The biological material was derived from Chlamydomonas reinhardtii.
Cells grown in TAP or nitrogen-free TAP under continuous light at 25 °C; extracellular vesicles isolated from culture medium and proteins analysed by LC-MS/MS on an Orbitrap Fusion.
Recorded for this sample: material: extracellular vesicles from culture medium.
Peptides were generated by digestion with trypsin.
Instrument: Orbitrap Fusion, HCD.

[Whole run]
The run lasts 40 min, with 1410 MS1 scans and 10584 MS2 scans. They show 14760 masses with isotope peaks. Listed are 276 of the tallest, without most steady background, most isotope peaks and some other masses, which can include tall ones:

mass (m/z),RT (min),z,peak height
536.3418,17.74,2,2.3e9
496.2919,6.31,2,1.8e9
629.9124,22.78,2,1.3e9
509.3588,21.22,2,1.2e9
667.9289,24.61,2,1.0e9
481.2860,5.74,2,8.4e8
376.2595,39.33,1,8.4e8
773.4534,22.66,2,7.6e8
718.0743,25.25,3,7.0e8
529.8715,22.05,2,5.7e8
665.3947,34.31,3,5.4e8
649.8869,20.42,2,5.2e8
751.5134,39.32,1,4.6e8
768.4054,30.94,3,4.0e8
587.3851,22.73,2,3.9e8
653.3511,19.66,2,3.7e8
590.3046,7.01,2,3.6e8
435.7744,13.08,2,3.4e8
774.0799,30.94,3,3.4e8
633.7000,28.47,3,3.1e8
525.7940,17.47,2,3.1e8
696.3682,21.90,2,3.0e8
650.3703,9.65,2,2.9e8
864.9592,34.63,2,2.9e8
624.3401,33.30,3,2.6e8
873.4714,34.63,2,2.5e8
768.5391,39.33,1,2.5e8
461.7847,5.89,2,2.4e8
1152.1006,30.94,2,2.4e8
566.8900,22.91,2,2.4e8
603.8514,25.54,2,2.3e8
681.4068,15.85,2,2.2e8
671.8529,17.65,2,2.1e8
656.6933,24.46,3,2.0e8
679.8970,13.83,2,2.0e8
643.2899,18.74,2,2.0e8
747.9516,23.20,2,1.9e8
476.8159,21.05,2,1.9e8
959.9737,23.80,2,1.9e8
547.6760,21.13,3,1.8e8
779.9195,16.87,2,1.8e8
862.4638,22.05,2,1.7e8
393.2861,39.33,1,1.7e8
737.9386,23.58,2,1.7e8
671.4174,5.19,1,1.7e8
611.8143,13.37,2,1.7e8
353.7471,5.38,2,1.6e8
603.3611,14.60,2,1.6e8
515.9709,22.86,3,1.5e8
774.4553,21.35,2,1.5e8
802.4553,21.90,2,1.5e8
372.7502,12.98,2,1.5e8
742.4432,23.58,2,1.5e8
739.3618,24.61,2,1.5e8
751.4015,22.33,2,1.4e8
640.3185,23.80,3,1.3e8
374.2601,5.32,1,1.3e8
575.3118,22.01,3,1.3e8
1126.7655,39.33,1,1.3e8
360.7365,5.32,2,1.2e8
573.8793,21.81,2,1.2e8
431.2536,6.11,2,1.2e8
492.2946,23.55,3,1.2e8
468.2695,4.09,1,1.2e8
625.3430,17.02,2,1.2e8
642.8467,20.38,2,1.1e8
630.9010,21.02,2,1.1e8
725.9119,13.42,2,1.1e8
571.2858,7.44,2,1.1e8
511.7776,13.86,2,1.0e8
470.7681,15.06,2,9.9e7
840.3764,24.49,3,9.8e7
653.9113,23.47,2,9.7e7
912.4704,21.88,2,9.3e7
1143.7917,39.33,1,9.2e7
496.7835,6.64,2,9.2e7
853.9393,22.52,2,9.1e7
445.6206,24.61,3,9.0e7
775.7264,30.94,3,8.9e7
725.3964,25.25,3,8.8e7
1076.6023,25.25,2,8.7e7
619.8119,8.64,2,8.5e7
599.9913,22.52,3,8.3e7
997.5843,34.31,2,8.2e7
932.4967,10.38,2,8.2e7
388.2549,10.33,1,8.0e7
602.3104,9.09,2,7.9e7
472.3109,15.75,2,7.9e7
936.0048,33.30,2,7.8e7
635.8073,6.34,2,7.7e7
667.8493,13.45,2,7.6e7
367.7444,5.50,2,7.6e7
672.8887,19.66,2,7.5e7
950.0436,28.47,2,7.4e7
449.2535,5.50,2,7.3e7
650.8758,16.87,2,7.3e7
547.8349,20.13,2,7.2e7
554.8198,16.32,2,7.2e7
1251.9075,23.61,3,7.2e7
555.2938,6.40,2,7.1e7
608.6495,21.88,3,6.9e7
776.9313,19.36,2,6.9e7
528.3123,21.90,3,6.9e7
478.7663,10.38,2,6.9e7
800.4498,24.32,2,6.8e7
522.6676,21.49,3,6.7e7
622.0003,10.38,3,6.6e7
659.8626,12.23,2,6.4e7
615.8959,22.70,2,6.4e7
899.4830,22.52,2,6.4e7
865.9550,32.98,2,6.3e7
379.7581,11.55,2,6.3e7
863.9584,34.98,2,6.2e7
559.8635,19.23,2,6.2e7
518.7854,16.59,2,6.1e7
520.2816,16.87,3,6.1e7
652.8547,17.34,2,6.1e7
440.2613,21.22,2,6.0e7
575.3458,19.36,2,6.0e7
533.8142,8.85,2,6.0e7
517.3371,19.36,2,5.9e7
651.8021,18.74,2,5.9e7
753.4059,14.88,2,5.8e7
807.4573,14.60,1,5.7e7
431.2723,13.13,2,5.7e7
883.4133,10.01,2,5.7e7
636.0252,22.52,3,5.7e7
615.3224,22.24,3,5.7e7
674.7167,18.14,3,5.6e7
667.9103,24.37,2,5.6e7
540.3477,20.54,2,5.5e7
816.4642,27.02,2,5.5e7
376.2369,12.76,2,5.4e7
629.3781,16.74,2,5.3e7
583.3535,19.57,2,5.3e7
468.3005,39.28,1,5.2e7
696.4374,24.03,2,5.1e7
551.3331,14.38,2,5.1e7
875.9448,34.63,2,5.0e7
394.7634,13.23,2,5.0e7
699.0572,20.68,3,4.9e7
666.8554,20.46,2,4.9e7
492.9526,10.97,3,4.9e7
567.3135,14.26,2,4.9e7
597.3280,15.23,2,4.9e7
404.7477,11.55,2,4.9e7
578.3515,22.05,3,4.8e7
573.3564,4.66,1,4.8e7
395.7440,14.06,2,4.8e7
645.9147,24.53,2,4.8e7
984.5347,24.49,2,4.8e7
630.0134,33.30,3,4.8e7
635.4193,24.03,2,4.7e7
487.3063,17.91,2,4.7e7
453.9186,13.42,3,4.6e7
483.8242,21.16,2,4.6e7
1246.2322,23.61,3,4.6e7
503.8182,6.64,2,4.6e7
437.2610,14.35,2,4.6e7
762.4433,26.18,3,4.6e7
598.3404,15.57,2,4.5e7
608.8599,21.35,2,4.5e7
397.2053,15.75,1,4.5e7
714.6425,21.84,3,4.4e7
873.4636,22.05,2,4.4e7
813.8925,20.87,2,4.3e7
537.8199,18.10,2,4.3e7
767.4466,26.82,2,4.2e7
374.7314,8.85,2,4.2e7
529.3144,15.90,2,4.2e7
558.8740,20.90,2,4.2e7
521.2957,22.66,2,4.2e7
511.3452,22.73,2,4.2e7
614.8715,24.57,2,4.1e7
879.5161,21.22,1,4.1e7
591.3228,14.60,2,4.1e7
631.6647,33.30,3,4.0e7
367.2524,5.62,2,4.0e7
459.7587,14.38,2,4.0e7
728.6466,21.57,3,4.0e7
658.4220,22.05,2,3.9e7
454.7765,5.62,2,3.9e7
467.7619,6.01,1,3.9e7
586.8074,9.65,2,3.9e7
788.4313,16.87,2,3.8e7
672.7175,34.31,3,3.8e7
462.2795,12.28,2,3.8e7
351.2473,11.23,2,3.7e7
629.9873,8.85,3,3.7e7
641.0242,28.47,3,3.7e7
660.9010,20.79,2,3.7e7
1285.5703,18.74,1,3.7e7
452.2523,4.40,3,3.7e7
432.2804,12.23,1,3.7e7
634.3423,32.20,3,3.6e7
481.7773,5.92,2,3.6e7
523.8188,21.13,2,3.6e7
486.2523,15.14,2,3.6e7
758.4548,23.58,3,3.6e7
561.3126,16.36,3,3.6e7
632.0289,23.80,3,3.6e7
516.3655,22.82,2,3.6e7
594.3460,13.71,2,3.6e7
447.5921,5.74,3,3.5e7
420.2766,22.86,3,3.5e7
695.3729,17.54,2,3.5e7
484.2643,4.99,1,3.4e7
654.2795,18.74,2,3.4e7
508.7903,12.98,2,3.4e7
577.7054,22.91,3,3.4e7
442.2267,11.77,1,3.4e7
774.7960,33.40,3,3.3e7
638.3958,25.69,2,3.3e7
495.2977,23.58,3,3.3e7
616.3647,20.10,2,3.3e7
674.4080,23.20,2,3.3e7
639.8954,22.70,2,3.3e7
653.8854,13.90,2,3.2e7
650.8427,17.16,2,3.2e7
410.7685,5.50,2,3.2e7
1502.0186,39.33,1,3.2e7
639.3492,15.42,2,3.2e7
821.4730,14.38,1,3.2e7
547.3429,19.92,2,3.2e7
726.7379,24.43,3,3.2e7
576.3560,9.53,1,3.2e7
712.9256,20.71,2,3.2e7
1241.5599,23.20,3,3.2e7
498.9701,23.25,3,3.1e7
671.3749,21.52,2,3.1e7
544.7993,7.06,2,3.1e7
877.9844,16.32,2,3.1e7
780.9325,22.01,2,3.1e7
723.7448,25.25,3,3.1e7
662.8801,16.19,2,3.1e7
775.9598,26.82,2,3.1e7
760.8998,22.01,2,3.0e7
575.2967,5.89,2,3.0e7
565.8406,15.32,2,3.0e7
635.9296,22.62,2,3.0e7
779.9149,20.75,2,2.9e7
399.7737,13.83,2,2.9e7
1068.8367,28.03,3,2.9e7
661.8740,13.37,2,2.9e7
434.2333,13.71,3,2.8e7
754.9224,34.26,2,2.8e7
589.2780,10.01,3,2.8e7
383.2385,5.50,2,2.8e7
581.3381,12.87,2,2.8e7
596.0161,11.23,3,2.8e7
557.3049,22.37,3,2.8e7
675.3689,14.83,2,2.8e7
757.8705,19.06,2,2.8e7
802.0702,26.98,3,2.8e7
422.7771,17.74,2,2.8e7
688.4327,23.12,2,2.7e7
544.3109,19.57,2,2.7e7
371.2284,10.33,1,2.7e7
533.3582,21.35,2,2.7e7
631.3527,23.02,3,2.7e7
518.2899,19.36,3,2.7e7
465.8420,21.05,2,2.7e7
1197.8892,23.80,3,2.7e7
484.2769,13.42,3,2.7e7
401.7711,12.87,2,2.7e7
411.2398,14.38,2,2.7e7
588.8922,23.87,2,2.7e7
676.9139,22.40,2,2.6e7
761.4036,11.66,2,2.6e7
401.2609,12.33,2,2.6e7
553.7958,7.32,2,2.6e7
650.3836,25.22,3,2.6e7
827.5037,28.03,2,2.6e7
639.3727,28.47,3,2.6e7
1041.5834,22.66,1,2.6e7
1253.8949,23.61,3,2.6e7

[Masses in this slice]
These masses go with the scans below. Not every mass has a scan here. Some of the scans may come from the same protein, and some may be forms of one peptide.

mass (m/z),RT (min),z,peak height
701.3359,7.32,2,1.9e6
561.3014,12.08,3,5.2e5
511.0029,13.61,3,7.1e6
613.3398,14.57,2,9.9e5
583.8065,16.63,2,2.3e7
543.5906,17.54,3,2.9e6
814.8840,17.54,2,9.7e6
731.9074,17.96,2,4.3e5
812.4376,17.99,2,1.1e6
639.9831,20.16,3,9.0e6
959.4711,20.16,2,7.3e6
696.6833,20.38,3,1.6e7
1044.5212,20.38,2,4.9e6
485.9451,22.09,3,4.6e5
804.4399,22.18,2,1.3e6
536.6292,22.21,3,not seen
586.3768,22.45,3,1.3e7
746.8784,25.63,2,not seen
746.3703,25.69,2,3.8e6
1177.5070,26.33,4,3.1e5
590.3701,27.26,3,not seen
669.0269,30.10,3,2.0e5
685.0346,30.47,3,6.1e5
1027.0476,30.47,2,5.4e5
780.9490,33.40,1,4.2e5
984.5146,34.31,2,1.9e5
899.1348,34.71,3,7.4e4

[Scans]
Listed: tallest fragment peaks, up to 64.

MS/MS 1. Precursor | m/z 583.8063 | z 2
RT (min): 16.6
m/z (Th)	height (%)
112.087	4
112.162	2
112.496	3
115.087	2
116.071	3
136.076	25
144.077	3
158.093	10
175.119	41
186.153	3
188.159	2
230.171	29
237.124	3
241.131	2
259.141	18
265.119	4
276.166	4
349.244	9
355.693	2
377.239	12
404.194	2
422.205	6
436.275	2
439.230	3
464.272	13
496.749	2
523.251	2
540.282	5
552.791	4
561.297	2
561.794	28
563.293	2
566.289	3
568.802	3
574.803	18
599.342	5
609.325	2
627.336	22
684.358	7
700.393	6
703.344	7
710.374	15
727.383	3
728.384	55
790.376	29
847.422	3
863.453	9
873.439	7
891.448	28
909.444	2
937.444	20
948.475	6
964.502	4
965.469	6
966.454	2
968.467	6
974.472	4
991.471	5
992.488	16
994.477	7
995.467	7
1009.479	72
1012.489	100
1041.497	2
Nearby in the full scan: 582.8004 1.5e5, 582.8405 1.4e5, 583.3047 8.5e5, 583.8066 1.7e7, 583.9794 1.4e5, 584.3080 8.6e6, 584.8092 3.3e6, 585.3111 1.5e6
Match: [TMT6plex]-FSYTYTR
Conf.: secure, 99%
Protein: Calcium/calmodulin-dependent protein kinase II association-domain domain-containing protein (CHLRE_16g661850v5, A0A2K3CTK5)
Matched peaks: [(728.384, "b4"), (175.119, "y1"), (230.171, "whole tag"), (790.376, "y6"), (891.448, "b5"), (136.076, "immonium Y"), (627.336, "b3"), (574.803, "parent-H2O++"), (259.141, "y2-NH3"), (992.488, "b6"), (710.374, "b4-H2O"), (464.272, "b2"), (377.239, "b1"), (158.093, "y1-NH3"), (863.453, "a5"), (349.244, "a1"), (873.439, "b5-H2O"), (703.344, "y5"), (422.205, "y3-NH3"), (700.393, "a4"), (599.342, "a3"), (540.282, "y4"), (964.502, "a6"), (276.166, "y2"), (112.087, "immonium R-NH3"), (265.119, "YT internal"), (439.230, "y3"), (237.124, "YT-CO internal"), (436.275, "a2"), (523.251, "y4-NH3"), (609.325, "b3-H2O")]

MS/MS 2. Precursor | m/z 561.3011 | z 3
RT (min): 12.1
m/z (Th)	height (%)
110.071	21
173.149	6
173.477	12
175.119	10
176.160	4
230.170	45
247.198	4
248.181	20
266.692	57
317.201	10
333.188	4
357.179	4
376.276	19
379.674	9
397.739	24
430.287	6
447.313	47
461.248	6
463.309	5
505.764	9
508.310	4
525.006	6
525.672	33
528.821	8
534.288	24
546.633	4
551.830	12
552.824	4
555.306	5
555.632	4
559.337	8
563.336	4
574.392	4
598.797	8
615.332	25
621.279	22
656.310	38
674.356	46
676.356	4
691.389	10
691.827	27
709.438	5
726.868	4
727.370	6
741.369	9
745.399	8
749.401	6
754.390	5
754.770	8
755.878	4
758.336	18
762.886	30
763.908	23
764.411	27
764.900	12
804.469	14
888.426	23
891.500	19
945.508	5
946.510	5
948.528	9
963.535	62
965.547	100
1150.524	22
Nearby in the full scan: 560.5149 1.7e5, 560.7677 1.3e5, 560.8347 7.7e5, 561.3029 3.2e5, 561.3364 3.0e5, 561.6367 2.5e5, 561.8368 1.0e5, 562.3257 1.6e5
Match: [TMT6plex]-GVNDGTDFDK[TMT6plex]R
Conf.: favoured, 80%
Protein: SEC7 domain-containing protein (CHLRE_07g334100v5, A0A2K3DK25), if the peptide is right
Matched peaks: [(266.692, "y2++"), (230.170, "whole tag"), (615.332, "b4"), (534.288, "y7++"), (397.739, "y4++"), (888.426, "b7"), (1150.524, "b9"), (175.119, "y1"), (754.390, "b10++"), (555.632, "parent-NH3+++")]

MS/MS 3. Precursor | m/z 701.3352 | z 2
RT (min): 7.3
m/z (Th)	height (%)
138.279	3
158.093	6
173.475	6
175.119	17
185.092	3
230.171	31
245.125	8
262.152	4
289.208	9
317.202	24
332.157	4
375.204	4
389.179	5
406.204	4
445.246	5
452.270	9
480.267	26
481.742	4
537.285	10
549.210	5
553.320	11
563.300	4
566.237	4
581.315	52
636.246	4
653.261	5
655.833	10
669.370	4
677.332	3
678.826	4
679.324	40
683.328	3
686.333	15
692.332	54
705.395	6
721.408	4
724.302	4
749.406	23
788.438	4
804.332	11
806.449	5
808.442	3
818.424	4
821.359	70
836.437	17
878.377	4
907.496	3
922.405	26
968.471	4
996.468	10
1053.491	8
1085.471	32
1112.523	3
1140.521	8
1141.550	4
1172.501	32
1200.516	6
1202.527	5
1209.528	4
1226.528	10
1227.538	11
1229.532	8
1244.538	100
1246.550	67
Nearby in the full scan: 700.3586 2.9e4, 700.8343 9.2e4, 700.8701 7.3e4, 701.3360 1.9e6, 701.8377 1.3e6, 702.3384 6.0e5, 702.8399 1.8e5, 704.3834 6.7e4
Match: [TMT6plex]-SYTPASC[Carbamidomethyl]GSSR
Conf.: secure, 99%
Protein: Pherophorin domain-containing protein (CHLRE_06g299150v5, A0A2K3DQU3)
Matched peaks: [(821.359, "y8"), (692.332, "parent-H2O++"), (581.315, "b3"), (1085.471, "y10"), (230.171, "whole tag"), (922.405, "y9"), (480.267, "b2"), (317.202, "b1"), (749.406, "b5"), (175.119, "y1"), (836.437, "b6"), (804.332, "y8-NH3"), (553.320, "a3"), (996.468, "b7"), (452.270, "a2"), (289.208, "a1"), (1140.521, "b9"), (1053.491, "b8"), (245.125, "y2-NH3"), (158.093, "y1-NH3"), (389.179, "y4-NH3"), (549.210, "y5-NH3"), (406.204, "y4"), (636.246, "y6-NH3"), (566.237, "y5"), (968.471, "a7"), (563.300, "b3-H2O"), (818.424, "b6-H2O"), (724.302, "y7"), (332.157, "y3-NH3"), (262.152, "y2"), (721.408, "a5"), (808.442, "a6"), (1112.523, "a9")]

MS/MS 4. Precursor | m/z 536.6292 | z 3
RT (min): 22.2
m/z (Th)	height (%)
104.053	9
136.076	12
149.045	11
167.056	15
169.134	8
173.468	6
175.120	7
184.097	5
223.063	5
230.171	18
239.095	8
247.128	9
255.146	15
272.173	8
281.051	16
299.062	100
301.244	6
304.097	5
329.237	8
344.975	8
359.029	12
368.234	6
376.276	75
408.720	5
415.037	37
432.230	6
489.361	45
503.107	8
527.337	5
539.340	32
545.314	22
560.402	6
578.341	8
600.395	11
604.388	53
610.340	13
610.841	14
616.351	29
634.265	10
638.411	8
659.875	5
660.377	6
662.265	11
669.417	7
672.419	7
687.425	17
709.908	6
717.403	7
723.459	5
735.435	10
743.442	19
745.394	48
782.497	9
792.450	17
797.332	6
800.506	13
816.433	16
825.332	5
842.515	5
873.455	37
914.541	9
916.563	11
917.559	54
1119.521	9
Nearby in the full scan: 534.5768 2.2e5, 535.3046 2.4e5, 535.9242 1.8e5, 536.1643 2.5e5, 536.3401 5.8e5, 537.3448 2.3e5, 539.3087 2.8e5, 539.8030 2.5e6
Match: [TMT6plex]-DSIAEAGMDIK[TMT6plex]
Conf.: secure, 99%
Protein: Acetohydroxy-acid reductoisomerase (CHLRE_10g434750v5, A8IAT4)
Matched peaks: [(376.276, "y1"), (604.388, "y3"), (745.394, "b5"), (489.361, "y2"), (873.455, "b7"), (616.351, "b4"), (545.314, "b3"), (230.171, "whole tag"), (792.450, "y5"), (816.433, "b6"), (735.435, "y4"), (104.053, "immonium M"), (1119.521, "b9"), (717.403, "a5"), (432.230, "b2"), (304.097, "GMD internal")]
Apparently also in the isolation window: [TMT6plex]-VATVSLPR (2+, m/z 536.34): y1 175.120, y2 272.173, b4 600.395, b5 687.425, y7 743.442, b6 800.506

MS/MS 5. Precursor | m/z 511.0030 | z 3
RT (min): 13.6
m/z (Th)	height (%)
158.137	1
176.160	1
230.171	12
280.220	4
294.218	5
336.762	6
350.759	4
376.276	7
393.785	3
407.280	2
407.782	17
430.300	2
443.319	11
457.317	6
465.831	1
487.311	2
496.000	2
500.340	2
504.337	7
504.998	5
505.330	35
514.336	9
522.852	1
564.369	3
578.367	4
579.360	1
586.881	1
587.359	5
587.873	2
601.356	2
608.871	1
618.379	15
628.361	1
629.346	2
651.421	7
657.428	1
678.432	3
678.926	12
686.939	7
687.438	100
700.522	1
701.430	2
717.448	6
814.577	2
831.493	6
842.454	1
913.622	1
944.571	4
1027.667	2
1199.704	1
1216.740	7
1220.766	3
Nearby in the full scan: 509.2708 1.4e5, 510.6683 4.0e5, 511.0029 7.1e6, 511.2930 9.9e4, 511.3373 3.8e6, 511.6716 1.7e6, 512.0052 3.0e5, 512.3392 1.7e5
Match: [TMT6plex]-K[TMT6plex]INVNQK[TMT6plex]
Conf.: secure, 99%
Protein: Large ribosomal subunit protein uL4 C-terminal domain-containing protein (CHLRE_09g397697v5, A8J0I0)
Matched peaks: [(505.330, "parent-NH3+++"), (407.782, "b3++"), (618.379, "y3"), (230.171, "whole tag"), (514.336, "b5++"), (376.276, "y1"), (504.337, "y2"), (457.317, "b4++"), (717.448, "y4"), (831.493, "y5"), (294.218, "b1++"), (504.998, "parent-H2O+++"), (350.759, "b2++"), (578.367, "b6++"), (944.571, "y6"), (487.311, "y2-NH3"), (601.356, "y3-NH3"), (1027.667, "b5"), (700.522, "b2"), (913.622, "b4")]

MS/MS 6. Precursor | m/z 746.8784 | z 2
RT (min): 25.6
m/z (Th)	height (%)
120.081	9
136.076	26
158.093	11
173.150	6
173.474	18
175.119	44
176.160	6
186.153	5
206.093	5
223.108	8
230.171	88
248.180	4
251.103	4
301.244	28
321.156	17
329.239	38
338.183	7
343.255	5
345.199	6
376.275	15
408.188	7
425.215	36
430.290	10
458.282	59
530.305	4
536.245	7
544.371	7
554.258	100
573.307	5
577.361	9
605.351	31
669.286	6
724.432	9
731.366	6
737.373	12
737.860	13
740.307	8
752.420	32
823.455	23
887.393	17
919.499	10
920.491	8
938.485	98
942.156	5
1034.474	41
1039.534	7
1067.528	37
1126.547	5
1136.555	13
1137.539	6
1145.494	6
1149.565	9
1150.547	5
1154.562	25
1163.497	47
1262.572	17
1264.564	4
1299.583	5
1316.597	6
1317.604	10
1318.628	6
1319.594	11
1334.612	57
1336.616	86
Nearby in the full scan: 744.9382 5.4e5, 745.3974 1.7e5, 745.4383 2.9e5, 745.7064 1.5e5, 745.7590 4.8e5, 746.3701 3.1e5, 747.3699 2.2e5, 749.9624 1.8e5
Match: [TMT6plex]-VEFFADESYR picked at isotope +1
Conf.: probable, 90%
Protein: Pherophorin domain-containing protein (CHLRE_06g299150v5, A0A2K3DQU3)
Matched peaks: [(554.258, "y4"), (938.485, "b6"), (230.171, "whole tag"), (458.282, "b2"), (1163.497, "y9"), (175.119, "y1"), (329.239, "b1"), (1067.528, "b7"), (425.215, "y3"), (752.420, "b4"), (605.351, "b3"), (301.244, "a1"), (136.076, "immonium Y"), (1154.562, "b8"), (823.455, "b5"), (887.393, "y7"), (321.156, "y2-NH3"), (1136.555, "b8-H2O"), (737.860, "parent-NH3++"), (737.373, "parent-H2O++"), (158.093, "y1-NH3"), (430.290, "a2"), (120.081, "immonium F"), (577.361, "a3"), (223.108, "SY-CO internal"), (408.188, "y3-NH3"), (1039.534, "a7"), (536.245, "y4-H2O"), (338.183, "y2"), (1145.494, "y9-H2O"), (669.286, "y5"), (251.103, "SY internal")]

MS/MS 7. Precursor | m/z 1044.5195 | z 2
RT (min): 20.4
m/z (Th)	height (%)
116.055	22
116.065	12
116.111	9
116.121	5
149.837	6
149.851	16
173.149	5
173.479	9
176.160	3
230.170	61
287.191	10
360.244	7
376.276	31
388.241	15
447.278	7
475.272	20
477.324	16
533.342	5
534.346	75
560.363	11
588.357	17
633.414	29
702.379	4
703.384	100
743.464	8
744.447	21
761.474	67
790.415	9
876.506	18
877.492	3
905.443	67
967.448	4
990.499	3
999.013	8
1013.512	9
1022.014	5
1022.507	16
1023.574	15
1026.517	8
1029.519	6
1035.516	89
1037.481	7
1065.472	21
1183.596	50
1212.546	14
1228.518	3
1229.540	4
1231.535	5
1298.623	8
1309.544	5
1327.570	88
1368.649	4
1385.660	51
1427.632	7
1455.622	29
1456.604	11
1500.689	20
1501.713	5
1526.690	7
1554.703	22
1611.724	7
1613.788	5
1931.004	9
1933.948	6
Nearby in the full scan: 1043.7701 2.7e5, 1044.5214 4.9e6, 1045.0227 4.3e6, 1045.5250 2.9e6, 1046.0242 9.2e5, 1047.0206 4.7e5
Match: [TMT6plex]-GTSLDSDC[Carbamidomethyl]FDQVGTK[TMT6plex]
Conf.: secure, 99%
Protein: Calcium/calmodulin-dependent protein kinase II association-domain domain-containing protein (CHLRE_16g661850v5, A0A2K3CTK5)
Matched peaks: [(703.384, "b5"), (1035.516, "parent-H2O++"), (1327.570, "b10"), (534.346, "y3"), (905.443, "b7"), (761.474, "y5"), (230.170, "whole tag"), (1385.660, "y10"), (1183.596, "y8"), (376.276, "y1"), (633.414, "y4"), (1455.622, "b11"), (1554.703, "b12"), (744.447, "y5-NH3"), (1065.472, "b8"), (475.272, "b3"), (1500.689, "y11"), (876.506, "y6"), (588.357, "b4"), (477.324, "y2"), (1023.574, "y7"), (388.241, "b2"), (1212.546, "b9"), (560.363, "a4"), (287.191, "b1"), (790.415, "b6"), (1298.623, "y9"), (743.464, "y5-H2O"), (1611.724, "b13"), (1037.481, "a8"), (1427.632, "a11"), (360.244, "a2"), (447.278, "a3"), (1309.544, "b10-H2O"), (1613.788, "y12"), (1368.649, "y10-NH3")]

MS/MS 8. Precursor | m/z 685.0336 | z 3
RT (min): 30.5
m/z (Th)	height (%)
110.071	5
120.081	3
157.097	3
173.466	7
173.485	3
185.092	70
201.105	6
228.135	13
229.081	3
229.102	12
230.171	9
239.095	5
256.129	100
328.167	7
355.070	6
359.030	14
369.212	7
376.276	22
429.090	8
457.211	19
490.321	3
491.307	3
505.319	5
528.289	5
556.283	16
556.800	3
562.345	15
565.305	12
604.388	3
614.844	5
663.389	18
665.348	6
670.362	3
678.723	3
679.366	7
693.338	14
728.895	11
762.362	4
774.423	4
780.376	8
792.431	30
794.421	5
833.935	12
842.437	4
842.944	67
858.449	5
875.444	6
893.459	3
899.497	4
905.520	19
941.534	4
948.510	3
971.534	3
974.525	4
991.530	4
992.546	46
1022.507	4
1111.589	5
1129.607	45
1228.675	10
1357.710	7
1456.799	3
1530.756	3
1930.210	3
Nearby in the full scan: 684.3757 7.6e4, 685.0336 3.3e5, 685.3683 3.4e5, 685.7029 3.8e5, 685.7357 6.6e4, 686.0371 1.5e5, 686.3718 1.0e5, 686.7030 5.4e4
Match: [Acetyl]-AAAIPMVEVHSIETGEK[TMT6plex]
Conf.: secure, 99%
Protein: Large ribosomal subunit protein uL4 C-terminal domain-containing protein (CHLRE_09g397697v5, A8J0I0)
Matched peaks: [(256.129, "b3"), (185.092, "b2"), (842.944, "y13++"), (992.546, "y7"), (1129.607, "y8"), (792.431, "y5"), (376.276, "y1"), (457.211, "PMVE internal"), (905.520, "y6"), (663.389, "y4"), (556.283, "PMVEV internal"), (562.345, "y3"), (693.338, "PMVEVH internal"), (228.135, "a3"), (565.305, "y8++"), (833.935, "y13-H2O++"), (229.102, "PM internal"), (728.895, "y11++"), (1228.675, "y9"), (230.171, "whole tag"), (328.167, "PMV internal"), (369.212, "b4"), (1357.710, "y10"), (679.366, "y10++"), (201.105, "PM-CO internal"), (614.844, "y9++"), (794.421, "y12++"), (505.319, "y2"), (110.071, "immonium H"), (1111.589, "y8-H2O"), (974.525, "y7-H2O"), (774.423, "y5-H2O"), (899.497, "y14++"), (670.362, "y10-H2O++"), (1530.756, "b15-H2O"), (556.800, "y8-NH3++"), (1456.799, "y11"), (157.097, "a2")]

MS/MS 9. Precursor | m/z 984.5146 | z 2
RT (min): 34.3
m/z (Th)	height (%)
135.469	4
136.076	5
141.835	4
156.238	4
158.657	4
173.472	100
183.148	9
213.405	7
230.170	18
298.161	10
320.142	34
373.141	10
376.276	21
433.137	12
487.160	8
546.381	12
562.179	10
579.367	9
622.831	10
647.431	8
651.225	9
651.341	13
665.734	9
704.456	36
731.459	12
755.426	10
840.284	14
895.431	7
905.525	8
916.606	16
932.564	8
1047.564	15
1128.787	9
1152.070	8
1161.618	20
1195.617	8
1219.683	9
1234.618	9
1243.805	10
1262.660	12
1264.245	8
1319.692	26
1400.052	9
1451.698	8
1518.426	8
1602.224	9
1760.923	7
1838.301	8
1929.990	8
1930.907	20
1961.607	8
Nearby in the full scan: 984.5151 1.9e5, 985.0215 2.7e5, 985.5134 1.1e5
Match: [Acetyl]-M[Oxidation]NEEYDVIVLGTGLK[TMT6plex]
Conf.: secure, 99%
Protein: Guanosine nucleotide diphosphate dissociation inhibitor (CHLRE_09g388467v5, A8J146)
Matched peaks: [(704.456, "y5"), (376.276, "y1"), (230.170, "whole tag"), (916.606, "y7"), (840.284, "b6"), (546.381, "y3"), (433.137, "b3"), (562.179, "b4"), (1243.805, "y10"), (647.431, "y4"), (136.076, "immonium Y")]

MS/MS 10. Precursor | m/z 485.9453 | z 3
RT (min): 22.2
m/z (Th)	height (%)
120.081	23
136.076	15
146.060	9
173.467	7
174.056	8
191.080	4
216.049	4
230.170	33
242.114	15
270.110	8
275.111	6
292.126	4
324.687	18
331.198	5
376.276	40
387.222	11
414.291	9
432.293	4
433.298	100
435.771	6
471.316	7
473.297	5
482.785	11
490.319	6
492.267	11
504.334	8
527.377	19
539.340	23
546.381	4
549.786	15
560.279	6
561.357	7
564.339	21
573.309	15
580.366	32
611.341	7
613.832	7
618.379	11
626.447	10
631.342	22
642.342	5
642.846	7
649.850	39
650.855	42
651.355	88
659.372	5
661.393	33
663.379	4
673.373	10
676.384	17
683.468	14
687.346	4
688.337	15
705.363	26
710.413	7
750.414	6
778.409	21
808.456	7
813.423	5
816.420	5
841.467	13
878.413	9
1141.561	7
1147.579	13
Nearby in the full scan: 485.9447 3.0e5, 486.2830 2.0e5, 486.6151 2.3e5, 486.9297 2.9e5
Match: [TMT6plex]-FDRFPMGK[TMT6plex]
Conf.: secure, 99%
Protein: Acetohydroxy-acid reductoisomerase (CHLRE_10g434750v5, A8IAT4)
Matched peaks: [(433.298, "y2"), (376.276, "y1"), (230.170, "whole tag"), (661.393, "y4"), (120.081, "immonium F"), (631.342, "b3-NH3"), (778.409, "b4-NH3"), (564.339, "y3"), (324.687, "b3++"), (482.785, "y6++"), (492.267, "b2"), (808.456, "y5"), (331.198, "y4++")]

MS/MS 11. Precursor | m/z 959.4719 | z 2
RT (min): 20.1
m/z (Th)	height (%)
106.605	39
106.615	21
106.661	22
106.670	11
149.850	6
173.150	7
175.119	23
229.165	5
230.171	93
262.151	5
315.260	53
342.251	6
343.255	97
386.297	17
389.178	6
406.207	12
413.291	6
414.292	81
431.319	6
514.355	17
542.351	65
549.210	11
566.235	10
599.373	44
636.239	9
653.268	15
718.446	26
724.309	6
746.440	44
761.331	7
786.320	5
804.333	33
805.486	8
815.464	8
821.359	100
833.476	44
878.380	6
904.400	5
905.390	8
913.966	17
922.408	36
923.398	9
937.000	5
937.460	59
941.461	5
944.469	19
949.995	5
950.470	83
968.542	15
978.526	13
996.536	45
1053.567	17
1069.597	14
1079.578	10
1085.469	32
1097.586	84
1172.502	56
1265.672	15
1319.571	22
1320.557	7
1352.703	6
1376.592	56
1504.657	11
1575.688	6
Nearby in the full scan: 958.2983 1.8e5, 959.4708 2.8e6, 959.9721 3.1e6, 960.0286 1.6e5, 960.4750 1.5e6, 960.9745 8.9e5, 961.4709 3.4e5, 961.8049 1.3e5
Against scan 3, this peptide measures about 516.27 Da heavier. The peaks in common include that scan's y1, y2, y4, y5, y7, y8, y9 and y10. Shifted by that mass: scan 3's b1 to 833.476 (b6 here), b2 to 996.536 (b7 here), b3 to 1097.586 (b8 here), b5 to 1265.672 (b10 here), b6 to 1352.703 (b11 here).
Match: [TMT6plex]-LAQGFSYTPASC[Carbamidomethyl]GSSR
Conf.: secure, 99%
Protein: Pherophorin domain-containing protein (CHLRE_06g299150v5, A0A2K3DQU3)
Matched peaks: [(821.359, "y8"), (343.255, "b1"), (230.171, "whole tag"), (1097.586, "b8"), (950.470, "parent-H2O++"), (414.292, "b2"), (542.351, "b3"), (1172.502, "y11"), (1376.592, "y13"), (315.260, "a1"), (996.536, "b7"), (746.440, "b5"), (833.476, "b6"), (599.373, "b4"), (922.408, "y9"), (804.333, "y8-NH3"), (1085.469, "y10"), (718.446, "a5"), (175.119, "y1"), (1319.571, "y12"), (514.355, "a3"), (386.297, "a2"), (653.268, "y6"), (1265.672, "b10"), (968.542, "a7"), (1069.597, "a8"), (978.526, "b7-H2O"), (406.207, "y4"), (1504.657, "y14"), (549.210, "y5-NH3"), (1079.578, "b8-H2O"), (566.235, "y5"), (636.239, "y6-NH3"), (815.464, "b6-H2O"), (724.309, "y7"), (1352.703, "b11"), (389.178, "y4-NH3"), (1575.688, "y15"), (262.151, "y2"), (904.400, "y9-H2O")]

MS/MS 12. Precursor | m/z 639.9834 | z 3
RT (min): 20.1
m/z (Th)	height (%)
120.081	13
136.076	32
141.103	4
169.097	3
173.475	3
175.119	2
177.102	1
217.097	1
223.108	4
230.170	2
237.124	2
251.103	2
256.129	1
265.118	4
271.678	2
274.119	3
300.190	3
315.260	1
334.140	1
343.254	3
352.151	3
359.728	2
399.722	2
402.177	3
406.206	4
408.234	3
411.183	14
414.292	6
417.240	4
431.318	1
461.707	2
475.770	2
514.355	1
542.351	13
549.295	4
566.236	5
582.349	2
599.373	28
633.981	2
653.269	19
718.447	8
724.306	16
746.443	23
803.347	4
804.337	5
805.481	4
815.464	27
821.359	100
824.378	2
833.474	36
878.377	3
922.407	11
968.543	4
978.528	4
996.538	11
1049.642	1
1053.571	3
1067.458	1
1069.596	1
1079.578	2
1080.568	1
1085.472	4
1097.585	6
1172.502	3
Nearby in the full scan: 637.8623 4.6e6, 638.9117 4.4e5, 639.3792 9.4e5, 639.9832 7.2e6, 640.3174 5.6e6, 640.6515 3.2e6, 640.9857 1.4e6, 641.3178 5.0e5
Same neutral mass as scan 11, at another charge and at about the same time. Recurring here: that scan's y4, y5, y6, y7, y8, y9, y10 and y11.
Match: [TMT6plex]-LAQGFSYTPASC[Carbamidomethyl]GSSR
Conf.: secure, 99%
Protein: Pherophorin domain-containing protein (CHLRE_06g299150v5, A0A2K3DQU3)
Matched peaks: [(821.359, "y8"), (833.474, "b6"), (136.076, "immonium Y"), (599.373, "b4"), (815.464, "b6-H2O"), (746.443, "b5"), (653.269, "y6"), (724.306, "y7"), (411.183, "y8++"), (542.351, "b3"), (120.081, "immonium F"), (996.538, "b7"), (922.407, "y9"), (718.447, "a5"), (1097.585, "b8"), (414.292, "b2"), (566.236, "y5"), (804.337, "y8-NH3"), (406.206, "y4"), (968.543, "a7"), (223.108, "SY-CO internal"), (141.103, "PA-CO internal"), (803.347, "y8-H2O"), (978.528, "b7-H2O"), (1085.472, "y10"), (265.118, "YT internal"), (805.481, "a6"), (343.254, "b1"), (169.097, "PA internal"), (1172.502, "y11"), (352.151, "SYT internal"), (402.177, "y8-H2O++"), (175.119, "y1"), (230.170, "whole tag"), (251.103, "SY internal"), (582.349, "b4-NH3"), (461.707, "y9++"), (1079.578, "b8-H2O"), (633.981, "parent-H2O+++"), (237.124, "YT-CO internal"), (1067.458, "y10-H2O"), (514.355, "a3"), (334.140, "SYT-H2O internal"), (1069.596, "a8"), (1080.568, "b8-NH3"), (256.129, "PAS internal"), (315.260, "a1")]

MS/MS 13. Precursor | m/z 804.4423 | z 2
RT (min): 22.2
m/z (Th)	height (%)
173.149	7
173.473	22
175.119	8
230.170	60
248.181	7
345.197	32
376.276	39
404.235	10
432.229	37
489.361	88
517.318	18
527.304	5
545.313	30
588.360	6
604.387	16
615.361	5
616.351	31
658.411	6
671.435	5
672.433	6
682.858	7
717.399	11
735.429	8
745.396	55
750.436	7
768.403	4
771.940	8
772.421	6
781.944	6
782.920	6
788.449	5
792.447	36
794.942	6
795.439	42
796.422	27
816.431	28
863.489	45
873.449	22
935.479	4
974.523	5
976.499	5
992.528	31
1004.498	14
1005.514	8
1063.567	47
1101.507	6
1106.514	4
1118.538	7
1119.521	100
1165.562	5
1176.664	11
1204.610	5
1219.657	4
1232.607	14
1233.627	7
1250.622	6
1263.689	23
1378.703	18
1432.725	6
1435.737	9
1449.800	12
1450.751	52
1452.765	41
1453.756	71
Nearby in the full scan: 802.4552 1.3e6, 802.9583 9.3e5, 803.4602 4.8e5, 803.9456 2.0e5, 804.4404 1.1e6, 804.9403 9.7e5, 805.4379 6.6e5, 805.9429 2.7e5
Same neutral mass as scan 4, in a different charge state and at about the same time. The peaks in common include scan 4's b6, b7, b9, y1, y2, y3, y4 and y5.
Match: [TMT6plex]-DSIAEAGMDIK[TMT6plex]
Conf.: secure, 99%
Protein: Acetohydroxy-acid reductoisomerase (CHLRE_10g434750v5, A8IAT4)
Matched peaks: [(1119.521, "b9"), (489.361, "y2"), (230.170, "whole tag"), (745.396, "b5"), (1063.567, "y8"), (863.489, "y6"), (795.439, "parent-H2O++"), (376.276, "y1"), (432.229, "b2"), (792.447, "y5"), (345.197, "b1"), (616.351, "b4"), (992.528, "y7"), (545.313, "b3"), (816.431, "b6"), (1263.689, "y10"), (873.449, "b7"), (517.318, "a3"), (604.387, "y3"), (1004.498, "b8"), (1232.607, "b10"), (717.399, "a5"), (404.235, "a2"), (735.429, "y4"), (1101.507, "b9-H2O"), (588.360, "a4"), (976.499, "a8"), (1204.610, "a10"), (974.523, "y7-H2O"), (527.304, "b3-H2O")]

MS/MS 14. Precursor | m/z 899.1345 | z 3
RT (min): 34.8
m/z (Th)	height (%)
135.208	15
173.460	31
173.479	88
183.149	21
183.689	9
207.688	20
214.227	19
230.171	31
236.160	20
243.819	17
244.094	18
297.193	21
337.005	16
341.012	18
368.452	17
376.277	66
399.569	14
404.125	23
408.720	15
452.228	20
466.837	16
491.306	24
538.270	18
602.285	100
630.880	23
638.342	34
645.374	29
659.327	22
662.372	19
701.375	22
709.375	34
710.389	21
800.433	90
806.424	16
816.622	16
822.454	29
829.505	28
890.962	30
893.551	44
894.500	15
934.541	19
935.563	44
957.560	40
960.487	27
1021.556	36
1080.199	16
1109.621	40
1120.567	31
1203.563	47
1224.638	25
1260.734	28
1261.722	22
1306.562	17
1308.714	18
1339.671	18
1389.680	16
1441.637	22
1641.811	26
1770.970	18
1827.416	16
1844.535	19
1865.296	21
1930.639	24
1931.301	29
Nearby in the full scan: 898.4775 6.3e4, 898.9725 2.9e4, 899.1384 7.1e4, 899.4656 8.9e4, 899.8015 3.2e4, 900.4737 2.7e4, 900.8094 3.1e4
Match: [TMT6plex]-TNQQVC[Carbamidomethyl]NELASTVQALAM[Oxidation]DK[TMT6plex]
Conf.: secure, 99%
Protein: Pherophorin domain-containing protein (CHLRE_05g238687v5, A0A2K3DT09)
Matched peaks: [(800.433, "b5"), (376.277, "y1"), (1203.563, "b8"), (957.560, "y7-CH4SO"), (1021.556, "y7"), (709.375, "y4"), (638.342, "y3"), (230.171, "whole tag"), (822.454, "y5"), (645.374, "y4-CH4SO"), (960.487, "b6"), (491.306, "y2"), (404.125, "C[Carbamidomethyl]NE internal"), (701.375, "b4"), (1308.714, "y10")]

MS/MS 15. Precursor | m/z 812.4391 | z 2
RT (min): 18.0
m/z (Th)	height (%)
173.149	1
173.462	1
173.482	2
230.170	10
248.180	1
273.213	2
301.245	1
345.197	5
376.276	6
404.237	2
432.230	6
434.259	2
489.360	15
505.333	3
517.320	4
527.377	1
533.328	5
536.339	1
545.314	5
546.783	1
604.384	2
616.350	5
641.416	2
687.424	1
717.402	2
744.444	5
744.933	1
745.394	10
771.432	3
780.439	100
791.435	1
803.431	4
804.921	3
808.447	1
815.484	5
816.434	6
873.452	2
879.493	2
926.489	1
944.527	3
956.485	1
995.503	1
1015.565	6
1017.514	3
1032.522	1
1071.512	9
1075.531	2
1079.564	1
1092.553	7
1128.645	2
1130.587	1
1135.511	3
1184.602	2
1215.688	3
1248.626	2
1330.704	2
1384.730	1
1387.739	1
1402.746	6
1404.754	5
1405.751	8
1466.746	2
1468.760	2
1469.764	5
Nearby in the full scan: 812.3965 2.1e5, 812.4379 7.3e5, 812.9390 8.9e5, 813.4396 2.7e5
Against scan 13, this peptide measures about 15.99 Da heavier. Shared peaks include that scan's b3, b4, b5, b6, b7, y1, y2 and y3. Shifted by that mass: scan 13's b9 to 1135.511, y5 to 808.447, y8 to 1079.564.
Match: [TMT6plex]-DSIAEAGM[Oxidation]DIK[TMT6plex]
Conf.: secure, 99%
Protein: Acetohydroxy-acid reductoisomerase (CHLRE_10g434750v5, A8IAT4)
Matched peaks: [(780.439, "parent-CH4SO++"), (489.360, "y2"), (745.394, "b5"), (230.170, "whole tag"), (1071.512, "b9-CH4SO"), (1015.565, "y8-CH4SO"), (376.276, "y1"), (816.434, "b6"), (432.230, "b2"), (545.314, "b3"), (815.484, "y6-CH4SO"), (616.350, "b4"), (345.197, "b1"), (744.444, "y5-CH4SO"), (517.320, "a3"), (803.431, "parent-H2O++"), (1135.511, "b9"), (944.527, "y7-CH4SO"), (873.452, "b7"), (604.384, "y3"), (404.237, "a2"), (717.402, "a5"), (1184.602, "b10-CH4SO"), (1128.645, "y9-CH4SO"), (1079.564, "y8"), (808.447, "y5"), (687.424, "y4-CH4SO"), (956.485, "b8-CH4SO")]

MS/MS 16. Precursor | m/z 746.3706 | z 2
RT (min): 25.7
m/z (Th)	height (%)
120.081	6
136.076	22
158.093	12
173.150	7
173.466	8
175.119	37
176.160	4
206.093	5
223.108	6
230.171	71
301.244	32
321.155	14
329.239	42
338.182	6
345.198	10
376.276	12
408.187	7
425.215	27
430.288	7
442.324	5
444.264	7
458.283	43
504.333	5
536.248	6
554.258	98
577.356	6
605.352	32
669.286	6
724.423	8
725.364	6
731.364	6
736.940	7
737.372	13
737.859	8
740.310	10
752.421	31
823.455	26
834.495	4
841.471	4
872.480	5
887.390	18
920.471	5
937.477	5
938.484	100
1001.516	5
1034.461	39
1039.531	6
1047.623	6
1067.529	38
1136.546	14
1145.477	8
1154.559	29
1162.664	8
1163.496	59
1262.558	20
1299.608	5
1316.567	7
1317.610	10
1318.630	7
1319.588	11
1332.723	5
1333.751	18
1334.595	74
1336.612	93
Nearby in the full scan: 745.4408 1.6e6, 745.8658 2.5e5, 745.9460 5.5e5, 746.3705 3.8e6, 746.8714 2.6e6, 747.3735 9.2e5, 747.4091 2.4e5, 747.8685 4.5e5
Match: [TMT6plex]-VEFFADESYR
Conf.: secure, 99%
Protein: Pherophorin domain-containing protein (CHLRE_06g299150v5, A0A2K3DQU3)
Matched peaks: [(938.484, "b6"), (554.258, "y4"), (230.171, "whole tag"), (1163.496, "y9"), (458.283, "b2"), (329.239, "b1"), (1034.461, "y8"), (1067.529, "b7"), (175.119, "y1"), (301.244, "a1"), (605.352, "b3"), (752.421, "b4"), (1154.559, "b8"), (425.215, "y3"), (823.455, "b5"), (136.076, "immonium Y"), (887.390, "y7"), (321.155, "y2-NH3"), (1136.546, "b8-H2O"), (737.372, "parent-H2O++"), (158.093, "y1-NH3"), (737.859, "parent-NH3++"), (724.423, "a4"), (408.187, "y3-NH3"), (430.288, "a2"), (536.248, "y4-H2O"), (120.081, "immonium F"), (338.182, "y2"), (669.286, "y5"), (577.356, "a3"), (1039.531, "a7"), (1299.608, "b9-H2O"), (920.471, "b6-H2O")]

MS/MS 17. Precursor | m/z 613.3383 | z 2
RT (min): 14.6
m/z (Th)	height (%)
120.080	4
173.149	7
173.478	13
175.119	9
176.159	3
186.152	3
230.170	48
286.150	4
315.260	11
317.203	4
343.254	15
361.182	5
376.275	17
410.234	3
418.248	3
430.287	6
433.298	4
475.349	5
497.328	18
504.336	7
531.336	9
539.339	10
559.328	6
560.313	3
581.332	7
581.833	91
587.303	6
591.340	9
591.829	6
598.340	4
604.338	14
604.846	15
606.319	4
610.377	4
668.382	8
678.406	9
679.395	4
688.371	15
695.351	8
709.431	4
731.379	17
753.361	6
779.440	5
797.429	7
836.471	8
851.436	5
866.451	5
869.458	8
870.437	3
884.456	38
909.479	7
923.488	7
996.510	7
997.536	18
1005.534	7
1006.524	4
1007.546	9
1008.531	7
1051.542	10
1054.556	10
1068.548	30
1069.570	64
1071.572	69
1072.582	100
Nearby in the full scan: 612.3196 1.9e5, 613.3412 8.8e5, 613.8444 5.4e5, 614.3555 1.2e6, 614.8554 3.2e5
Match: [TMT6plex]-STLFTGSQR
Conf.: probable, 90%
Protein: Aldehyde dehydrogenase domain-containing protein (CHLRE_12g520350v5, A8J5Z8)
Matched peaks: [(230.170, "whole tag"), (604.338, "parent-H2O++"), (1051.542, "b8"), (175.119, "y1"), (678.406, "b4"), (531.336, "b3"), (836.471, "b6"), (695.351, "y6"), (923.488, "b7"), (909.479, "y8"), (779.440, "b5"), (286.150, "y2-NH3"), (120.080, "immonium F"), (317.203, "b1"), (418.248, "b2")]

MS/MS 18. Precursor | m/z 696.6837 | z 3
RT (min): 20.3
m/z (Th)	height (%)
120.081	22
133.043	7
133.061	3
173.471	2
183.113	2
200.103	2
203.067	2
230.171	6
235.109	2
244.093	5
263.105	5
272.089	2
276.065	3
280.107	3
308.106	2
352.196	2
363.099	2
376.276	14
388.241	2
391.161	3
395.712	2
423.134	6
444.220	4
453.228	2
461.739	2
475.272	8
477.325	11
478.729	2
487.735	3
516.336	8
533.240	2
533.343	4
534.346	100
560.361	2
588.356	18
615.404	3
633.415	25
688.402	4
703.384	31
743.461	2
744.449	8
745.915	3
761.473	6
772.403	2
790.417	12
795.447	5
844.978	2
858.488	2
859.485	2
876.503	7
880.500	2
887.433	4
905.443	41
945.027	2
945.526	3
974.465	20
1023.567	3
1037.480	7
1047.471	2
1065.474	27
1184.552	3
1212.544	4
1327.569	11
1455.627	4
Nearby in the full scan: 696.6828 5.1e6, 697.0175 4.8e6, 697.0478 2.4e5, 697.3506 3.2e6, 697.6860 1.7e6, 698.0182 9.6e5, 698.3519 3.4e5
The same neutral mass as scan 7, in a different charge state and at about the same time. The peaks in common include that scan's b11, y1, y2, y3, y4, y5, y6 and y7.
Match: [TMT6plex]-GTSLDSDC[Carbamidomethyl]FDQVGTK[TMT6plex]
Conf.: secure, 99%
Protein: Calcium/calmodulin-dependent protein kinase II association-domain domain-containing protein (CHLRE_16g661850v5, A0A2K3CTK5)
Matched peaks: [(534.346, "y3"), (905.443, "b7"), (703.384, "b5"), (1065.474, "b8"), (633.415, "y4"), (120.081, "immonium F"), (588.356, "b4"), (376.276, "y1"), (790.417, "b6"), (1327.569, "b10"), (477.325, "y2"), (516.336, "y3-H2O"), (475.272, "b3"), (744.449, "y5-NH3"), (876.503, "y6"), (1037.480, "a8"), (133.043, "immonium C(cam)"), (230.171, "whole tag"), (423.134, "DC[Carbamidomethyl]F internal"), (761.473, "y5"), (244.093, "DQ internal"), (263.105, "FD internal"), (1212.544, "b9"), (887.433, "b7-H2O"), (1455.627, "b11"), (391.161, "FDQ internal"), (615.404, "y4-H2O"), (276.065, "DC[Carbamidomethyl] internal"), (1023.567, "y7"), (1184.552, "a9"), (560.361, "a4"), (388.241, "b2"), (308.106, "C[Carbamidomethyl]F internal"), (772.403, "b6-H2O"), (203.067, "DS internal"), (859.485, "y6-H2O M+1"), (1047.471, "b8-H2O"), (858.488, "y6-H2O"), (743.461, "y5-H2O"), (363.099, "SDC[Carbamidomethyl] internal"), (235.109, "FD-CO internal")]

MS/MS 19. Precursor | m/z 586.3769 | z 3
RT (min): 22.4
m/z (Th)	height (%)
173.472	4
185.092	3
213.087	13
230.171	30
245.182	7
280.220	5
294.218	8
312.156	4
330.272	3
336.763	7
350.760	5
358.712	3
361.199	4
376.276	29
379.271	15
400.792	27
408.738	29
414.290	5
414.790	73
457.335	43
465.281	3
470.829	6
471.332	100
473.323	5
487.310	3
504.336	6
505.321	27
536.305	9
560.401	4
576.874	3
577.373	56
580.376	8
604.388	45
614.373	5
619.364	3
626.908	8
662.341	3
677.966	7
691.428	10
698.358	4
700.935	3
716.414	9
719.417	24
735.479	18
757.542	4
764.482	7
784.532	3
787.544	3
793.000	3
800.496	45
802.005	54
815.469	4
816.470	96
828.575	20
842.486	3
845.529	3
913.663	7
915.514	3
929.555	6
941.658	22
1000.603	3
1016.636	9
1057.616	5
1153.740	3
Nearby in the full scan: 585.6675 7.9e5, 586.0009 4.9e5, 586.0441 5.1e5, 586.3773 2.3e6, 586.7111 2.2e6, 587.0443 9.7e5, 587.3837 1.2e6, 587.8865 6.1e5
Match: [TMT6plex]-K[TMT6plex]IGALPDVEK[TMT6plex]
Conf.: secure, 99%
Protein: Large ribosomal subunit protein uL4 C-terminal domain-containing protein (CHLRE_09g397697v5, A8J0I0)
Matched peaks: [(471.332, "b5++"), (816.470, "y5"), (414.790, "b4++"), (577.373, "b7++"), (604.388, "y3"), (230.171, "whole tag"), (408.738, "y5++"), (376.276, "y1"), (505.321, "y2"), (719.417, "y4"), (941.658, "b5"), (828.575, "b4"), (379.271, "b3++"), (213.087, "PD internal"), (691.428, "b9++"), (626.908, "b8++"), (294.218, "b1++"), (580.376, "parent-H2O+++"), (913.663, "a5"), (929.555, "y6"), (350.760, "b2++"), (1057.616, "y8"), (757.542, "b3"), (312.156, "PDV internal"), (465.281, "y6++"), (487.310, "y2-H2O"), (185.092, "PD-CO internal"), (1153.740, "b7")]

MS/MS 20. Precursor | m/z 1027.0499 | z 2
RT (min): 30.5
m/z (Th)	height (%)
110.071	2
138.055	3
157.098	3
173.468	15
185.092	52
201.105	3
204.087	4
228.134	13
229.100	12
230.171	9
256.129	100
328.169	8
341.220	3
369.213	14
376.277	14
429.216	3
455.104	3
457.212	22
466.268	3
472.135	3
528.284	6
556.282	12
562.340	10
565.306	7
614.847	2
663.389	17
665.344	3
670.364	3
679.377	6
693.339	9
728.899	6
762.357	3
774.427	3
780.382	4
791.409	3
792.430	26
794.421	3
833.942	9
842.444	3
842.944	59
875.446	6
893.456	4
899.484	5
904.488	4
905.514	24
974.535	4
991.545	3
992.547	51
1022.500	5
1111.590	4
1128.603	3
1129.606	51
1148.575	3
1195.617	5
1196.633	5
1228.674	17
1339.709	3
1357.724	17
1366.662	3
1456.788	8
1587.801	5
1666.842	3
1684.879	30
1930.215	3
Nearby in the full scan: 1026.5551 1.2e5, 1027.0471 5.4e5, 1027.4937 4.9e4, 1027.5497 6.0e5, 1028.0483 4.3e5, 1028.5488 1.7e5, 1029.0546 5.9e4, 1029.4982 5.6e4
The same neutral mass as scan 8, at another charge and at about the same time. The peaks in common include scan 8's y9, y9++, y10, y11, y11++, y12++, y13++ and y14++.
Match: [Acetyl]-AAAIPMVEVHSIETGEK[TMT6plex]
Conf.: secure, 99%
Protein: Large ribosomal subunit protein uL4 C-terminal domain-containing protein (CHLRE_09g397697v5, A8J0I0)
Matched peaks: [(256.129, "b3"), (842.944, "y13++"), (185.092, "b2"), (992.547, "y7"), (1129.606, "y8"), (1684.879, "y13"), (792.430, "y5"), (905.514, "y6"), (457.212, "PMVE internal"), (1228.674, "y9"), (663.389, "y4"), (1357.724, "y10"), (369.213, "b4"), (376.277, "y1"), (228.134, "a3"), (229.100, "PM internal"), (556.282, "PMVEV internal"), (562.340, "y3"), (693.339, "PMVEVH internal"), (833.942, "y13-H2O++"), (230.171, "whole tag"), (1456.788, "y11"), (328.169, "PMV internal"), (565.306, "y8++"), (728.899, "y11++"), (899.484, "y14++"), (1111.590, "y8-H2O"), (974.535, "y7-H2O"), (341.220, "a4"), (1148.575, "b11"), (774.427, "y5-H2O"), (201.105, "PM-CO internal"), (1339.709, "y10-H2O"), (466.268, "b5"), (794.421, "y12++"), (157.098, "a2"), (110.071, "immonium H"), (614.847, "y9++")]

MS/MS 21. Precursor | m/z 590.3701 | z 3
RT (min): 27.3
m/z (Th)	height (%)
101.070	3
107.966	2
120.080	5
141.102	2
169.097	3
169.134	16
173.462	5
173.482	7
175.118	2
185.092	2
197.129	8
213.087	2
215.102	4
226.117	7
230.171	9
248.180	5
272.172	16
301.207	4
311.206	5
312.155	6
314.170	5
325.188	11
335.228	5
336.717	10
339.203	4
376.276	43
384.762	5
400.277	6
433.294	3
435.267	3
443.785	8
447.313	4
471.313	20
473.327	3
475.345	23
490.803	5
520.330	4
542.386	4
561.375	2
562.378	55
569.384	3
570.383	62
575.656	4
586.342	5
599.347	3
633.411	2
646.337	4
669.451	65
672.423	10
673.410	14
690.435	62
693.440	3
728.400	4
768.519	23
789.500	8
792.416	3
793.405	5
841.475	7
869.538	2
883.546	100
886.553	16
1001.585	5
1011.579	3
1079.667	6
Match: [TMT6plex]-AVAVVVDPVQSVK[TMT6plex]
Conf.: secure, 99%
Protein: MPN domain-containing protein (CHLRE_01g011500v5, A0A2K3E5K0)
Matched peaks: [(883.546, "b7"), (669.451, "b5"), (570.383, "b4"), (690.435, "y4"), (562.378, "y3"), (376.276, "y1"), (475.345, "y2"), (768.519, "b6"), (471.313, "b3"), (169.134, "PV-CO internal"), (886.553, "y6"), (673.410, "y4-NH3"), (325.188, "PVQ internal"), (336.717, "y4-H2O++"), (672.423, "y4-H2O"), (230.171, "whole tag"), (789.500, "y5"), (443.785, "y6++"), (197.129, "PV internal"), (1079.667, "b9"), (400.277, "b2"), (312.155, "VDP internal"), (314.170, "VVD internal"), (1001.585, "y7"), (215.102, "VD internal"), (542.386, "a4"), (301.207, "b1"), (435.267, "y6-NH3++"), (101.070, "immonium Q"), (185.092, "DP-CO internal"), (869.538, "y6-NH3"), (213.087, "DP internal")]

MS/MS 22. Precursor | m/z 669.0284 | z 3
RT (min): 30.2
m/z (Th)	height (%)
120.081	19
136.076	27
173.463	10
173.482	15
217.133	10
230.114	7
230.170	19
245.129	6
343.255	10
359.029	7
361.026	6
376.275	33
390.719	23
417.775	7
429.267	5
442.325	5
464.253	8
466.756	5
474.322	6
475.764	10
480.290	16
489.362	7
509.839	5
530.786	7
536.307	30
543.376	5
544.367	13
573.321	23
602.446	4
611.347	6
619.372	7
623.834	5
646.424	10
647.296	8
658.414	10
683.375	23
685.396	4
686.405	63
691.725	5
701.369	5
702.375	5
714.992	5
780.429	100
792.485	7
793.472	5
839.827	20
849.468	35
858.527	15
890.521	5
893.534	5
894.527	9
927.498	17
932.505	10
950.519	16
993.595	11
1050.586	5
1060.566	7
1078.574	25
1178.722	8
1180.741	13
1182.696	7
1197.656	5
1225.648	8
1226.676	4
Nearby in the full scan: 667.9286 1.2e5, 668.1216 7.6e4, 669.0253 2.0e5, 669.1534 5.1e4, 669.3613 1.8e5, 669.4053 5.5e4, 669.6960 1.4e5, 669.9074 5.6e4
Match: [TMT6plex]-AQSGLYTQFPFC[Carbamidomethyl]K[TMT6plex]
Conf.: secure, 99%
Protein: Pherophorin domain-containing protein (CHLRE_06g299150v5, A0A2K3DQU3)
Matched peaks: [(780.429, "y4"), (686.405, "b5"), (849.468, "b6"), (376.275, "y1"), (536.307, "y2"), (136.076, "immonium Y"), (1078.574, "b8"), (573.321, "b4"), (390.719, "y4++"), (683.375, "y3"), (230.170, "whole tag"), (120.081, "immonium F"), (927.498, "y5"), (950.519, "b7"), (217.133, "FP-CO internal"), (932.505, "b7-H2O"), (658.414, "a5"), (1225.648, "b9"), (464.253, "y5++"), (1060.566, "b8-H2O"), (230.114, "TQ internal"), (245.129, "FP internal"), (1197.656, "a9"), (1050.586, "a8"), (429.267, "b2")]

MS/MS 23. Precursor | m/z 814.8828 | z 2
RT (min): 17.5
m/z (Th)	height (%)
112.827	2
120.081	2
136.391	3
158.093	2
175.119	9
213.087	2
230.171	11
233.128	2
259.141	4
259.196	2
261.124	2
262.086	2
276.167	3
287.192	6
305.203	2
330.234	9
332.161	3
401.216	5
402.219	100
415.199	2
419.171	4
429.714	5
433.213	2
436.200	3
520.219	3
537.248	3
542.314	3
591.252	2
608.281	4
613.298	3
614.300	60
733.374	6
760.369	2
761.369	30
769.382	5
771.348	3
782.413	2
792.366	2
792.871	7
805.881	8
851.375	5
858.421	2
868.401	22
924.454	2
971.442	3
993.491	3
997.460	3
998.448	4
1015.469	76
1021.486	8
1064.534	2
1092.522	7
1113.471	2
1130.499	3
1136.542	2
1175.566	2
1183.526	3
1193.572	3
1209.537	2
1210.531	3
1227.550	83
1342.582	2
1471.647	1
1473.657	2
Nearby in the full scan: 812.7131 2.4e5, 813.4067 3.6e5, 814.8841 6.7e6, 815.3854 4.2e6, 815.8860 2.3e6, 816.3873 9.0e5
Match: [TMT6plex]-GDPDFPYATC[Carbamidomethyl]TR
Conf.: secure, 99%
Protein: Pherophorin domain-containing protein (CHLRE_05g238687v5, A0A2K3DT09)
Matched peaks: [(402.219, "b2"), (1227.550, "y10"), (1015.469, "y8"), (614.300, "b4"), (761.369, "b5"), (868.401, "y7"), (230.171, "whole tag"), (175.119, "y1"), (1021.486, "b7"), (805.881, "parent-H2O++"), (1092.522, "b8"), (287.192, "b1"), (733.374, "a5"), (851.375, "y7-NH3"), (419.171, "y3-NH3"), (998.448, "y8-NH3"), (608.281, "y5"), (259.141, "y2-NH3"), (993.491, "a7"), (771.348, "y6"), (332.161, "PYA internal"), (537.248, "y4"), (1210.531, "y10-NH3"), (1193.572, "b9"), (520.219, "y4-NH3"), (997.460, "y8-H2O"), (1130.499, "y9"), (276.167, "y2"), (436.200, "y3"), (1113.471, "y9-NH3"), (259.196, "a1"), (858.421, "b6"), (261.124, "PY internal"), (262.086, "TC[Carbamidomethyl] internal"), (1209.537, "y10-H2O"), (120.081, "immonium F"), (233.128, "PY-CO internal"), (158.093, "y1-NH3"), (1064.534, "a8"), (591.252, "y5-NH3"), (433.213, "PYAT internal"), (1175.566, "b9-H2O"), (1342.582, "y11"), (213.087, "DP internal")]

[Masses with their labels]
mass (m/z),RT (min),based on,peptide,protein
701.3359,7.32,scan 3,[TMT6plex]-SYTPASC[Carbamidomethyl]GSSR,Pherophorin domain-containing protein (A0A2K3DQU3)
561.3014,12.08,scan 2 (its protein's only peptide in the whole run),[TMT6plex]-GVNDGTDFDK[TMT6plex]R (uncertain),"SEC7 domain-containing protein (A0A2K3DK25), if the peptide is right (rests on one peptide)"
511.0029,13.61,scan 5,[TMT6plex]-K[TMT6plex]INVNQK[TMT6plex],Large ribosomal subunit protein uL4 C-terminal domain-containing protein (A8J0I0)
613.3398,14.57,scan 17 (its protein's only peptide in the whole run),[TMT6plex]-STLFTGSQR,Aldehyde dehydrogenase domain-containing protein (A8J5Z8) (rests on one peptide)
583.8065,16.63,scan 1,[TMT6plex]-FSYTYTR,Calcium/calmodulin-dependent protein kinase II association-domain domain-containing protein (A0A2K3CTK5)
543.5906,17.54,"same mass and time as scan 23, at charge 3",[TMT6plex]-GDPDFPYATC[Carbamidomethyl]TR,Pherophorin domain-containing protein (A0A2K3DT09)
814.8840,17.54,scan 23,[TMT6plex]-GDPDFPYATC[Carbamidomethyl]TR,Pherophorin domain-containing protein (A0A2K3DT09)
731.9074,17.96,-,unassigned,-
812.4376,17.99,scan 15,[TMT6plex]-DSIAEAGM[Oxidation]DIK[TMT6plex],Acetohydroxy-acid reductoisomerase (A8IAT4)
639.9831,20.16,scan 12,[TMT6plex]-LAQGFSYTPASC[Carbamidomethyl]GSSR,Pherophorin domain-containing protein (A0A2K3DQU3)
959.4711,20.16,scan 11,[TMT6plex]-LAQGFSYTPASC[Carbamidomethyl]GSSR,Pherophorin domain-containing protein (A0A2K3DQU3)
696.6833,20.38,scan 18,[TMT6plex]-GTSLDSDC[Carbamidomethyl]FDQVGTK[TMT6plex],Calcium/calmodulin-dependent protein kinase II association-domain domain-containing protein (A0A2K3CTK5)
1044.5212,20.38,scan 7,[TMT6plex]-GTSLDSDC[Carbamidomethyl]FDQVGTK[TMT6plex],Calcium/calmodulin-dependent protein kinase II association-domain domain-containing protein (A0A2K3CTK5)
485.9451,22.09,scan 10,[TMT6plex]-FDRFPMGK[TMT6plex],Acetohydroxy-acid reductoisomerase (A8IAT4)
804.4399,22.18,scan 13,[TMT6plex]-DSIAEAGMDIK[TMT6plex],Acetohydroxy-acid reductoisomerase (A8IAT4)
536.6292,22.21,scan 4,[TMT6plex]-DSIAEAGMDIK[TMT6plex],Acetohydroxy-acid reductoisomerase (A8IAT4)
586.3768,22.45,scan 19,[TMT6plex]-K[TMT6plex]IGALPDVEK[TMT6plex],Large ribosomal subunit protein uL4 C-terminal domain-containing protein (A8J0I0)
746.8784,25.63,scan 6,[TMT6plex]-VEFFADESYR picked at isotope +1,Pherophorin domain-containing protein (A0A2K3DQU3)
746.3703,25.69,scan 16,[TMT6plex]-VEFFADESYR,Pherophorin domain-containing protein (A0A2K3DQU3)
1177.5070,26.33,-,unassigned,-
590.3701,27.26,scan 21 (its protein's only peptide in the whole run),[TMT6plex]-AVAVVVDPVQSVK[TMT6plex],MPN domain-containing protein (A0A2K3E5K0) (rests on one peptide)
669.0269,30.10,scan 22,[TMT6plex]-AQSGLYTQFPFC[Carbamidomethyl]K[TMT6plex],Pherophorin domain-containing protein (A0A2K3DQU3)
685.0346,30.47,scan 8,[Acetyl]-AAAIPMVEVHSIETGEK[TMT6plex],Large ribosomal subunit protein uL4 C-terminal domain-containing protein (A8J0I0)
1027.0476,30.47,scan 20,[Acetyl]-AAAIPMVEVHSIETGEK[TMT6plex],Large ribosomal subunit protein uL4 C-terminal domain-containing protein (A8J0I0)
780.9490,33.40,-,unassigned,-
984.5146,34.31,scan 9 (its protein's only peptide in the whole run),[Acetyl]-M[Oxidation]NEEYDVIVLGTGLK[TMT6plex],Guanosine nucleotide diphosphate dissociation inhibitor (A8J146) (rests on one peptide)
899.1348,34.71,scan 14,[TMT6plex]-TNQQVC[Carbamidomethyl]NELASTVQALAM[Oxidation]DK[TMT6plex],Pherophorin domain-containing protein (A0A2K3DT09)

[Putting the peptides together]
- Scans 1, 7 and 18: 2 peptides of Calcium/calmodulin-dependent protein kinase II association-domain domain-containing protein (CHLRE_16g661850v5, A0A2K3CTK5). These scans cover residues 75-89 and 217-223 of its 379 residues.
- Scans 3, 6, 11, 12, 16 and 22: 4 peptides of Pherophorin domain-containing protein (CHLRE_06g299150v5, A0A2K3DQU3). These scans cover residues 30-42, 323-338 and 473-482 of its 572 residues.
- Scans 4, 10, 13 and 15: 2 peptides of Acetohydroxy-acid reductoisomerase (CHLRE_10g434750v5, A8IAT4). These scans cover residues 102-112 and 378-385 of its 555 residues.
- Scans 5, 8, 19 and 20: 3 peptides of Large ribosomal subunit protein uL4 C-terminal domain-containing protein (CHLRE_09g397697v5, A8J0I0). These scans cover residues 2-18, 114-120 and 173-182 of its 410 residues.
- Scans 14 and 23: 2 peptides of Pherophorin domain-containing protein (CHLRE_05g238687v5, A0A2K3DT09). These scans cover residues 35-46 and 472-491 of its 768 residues.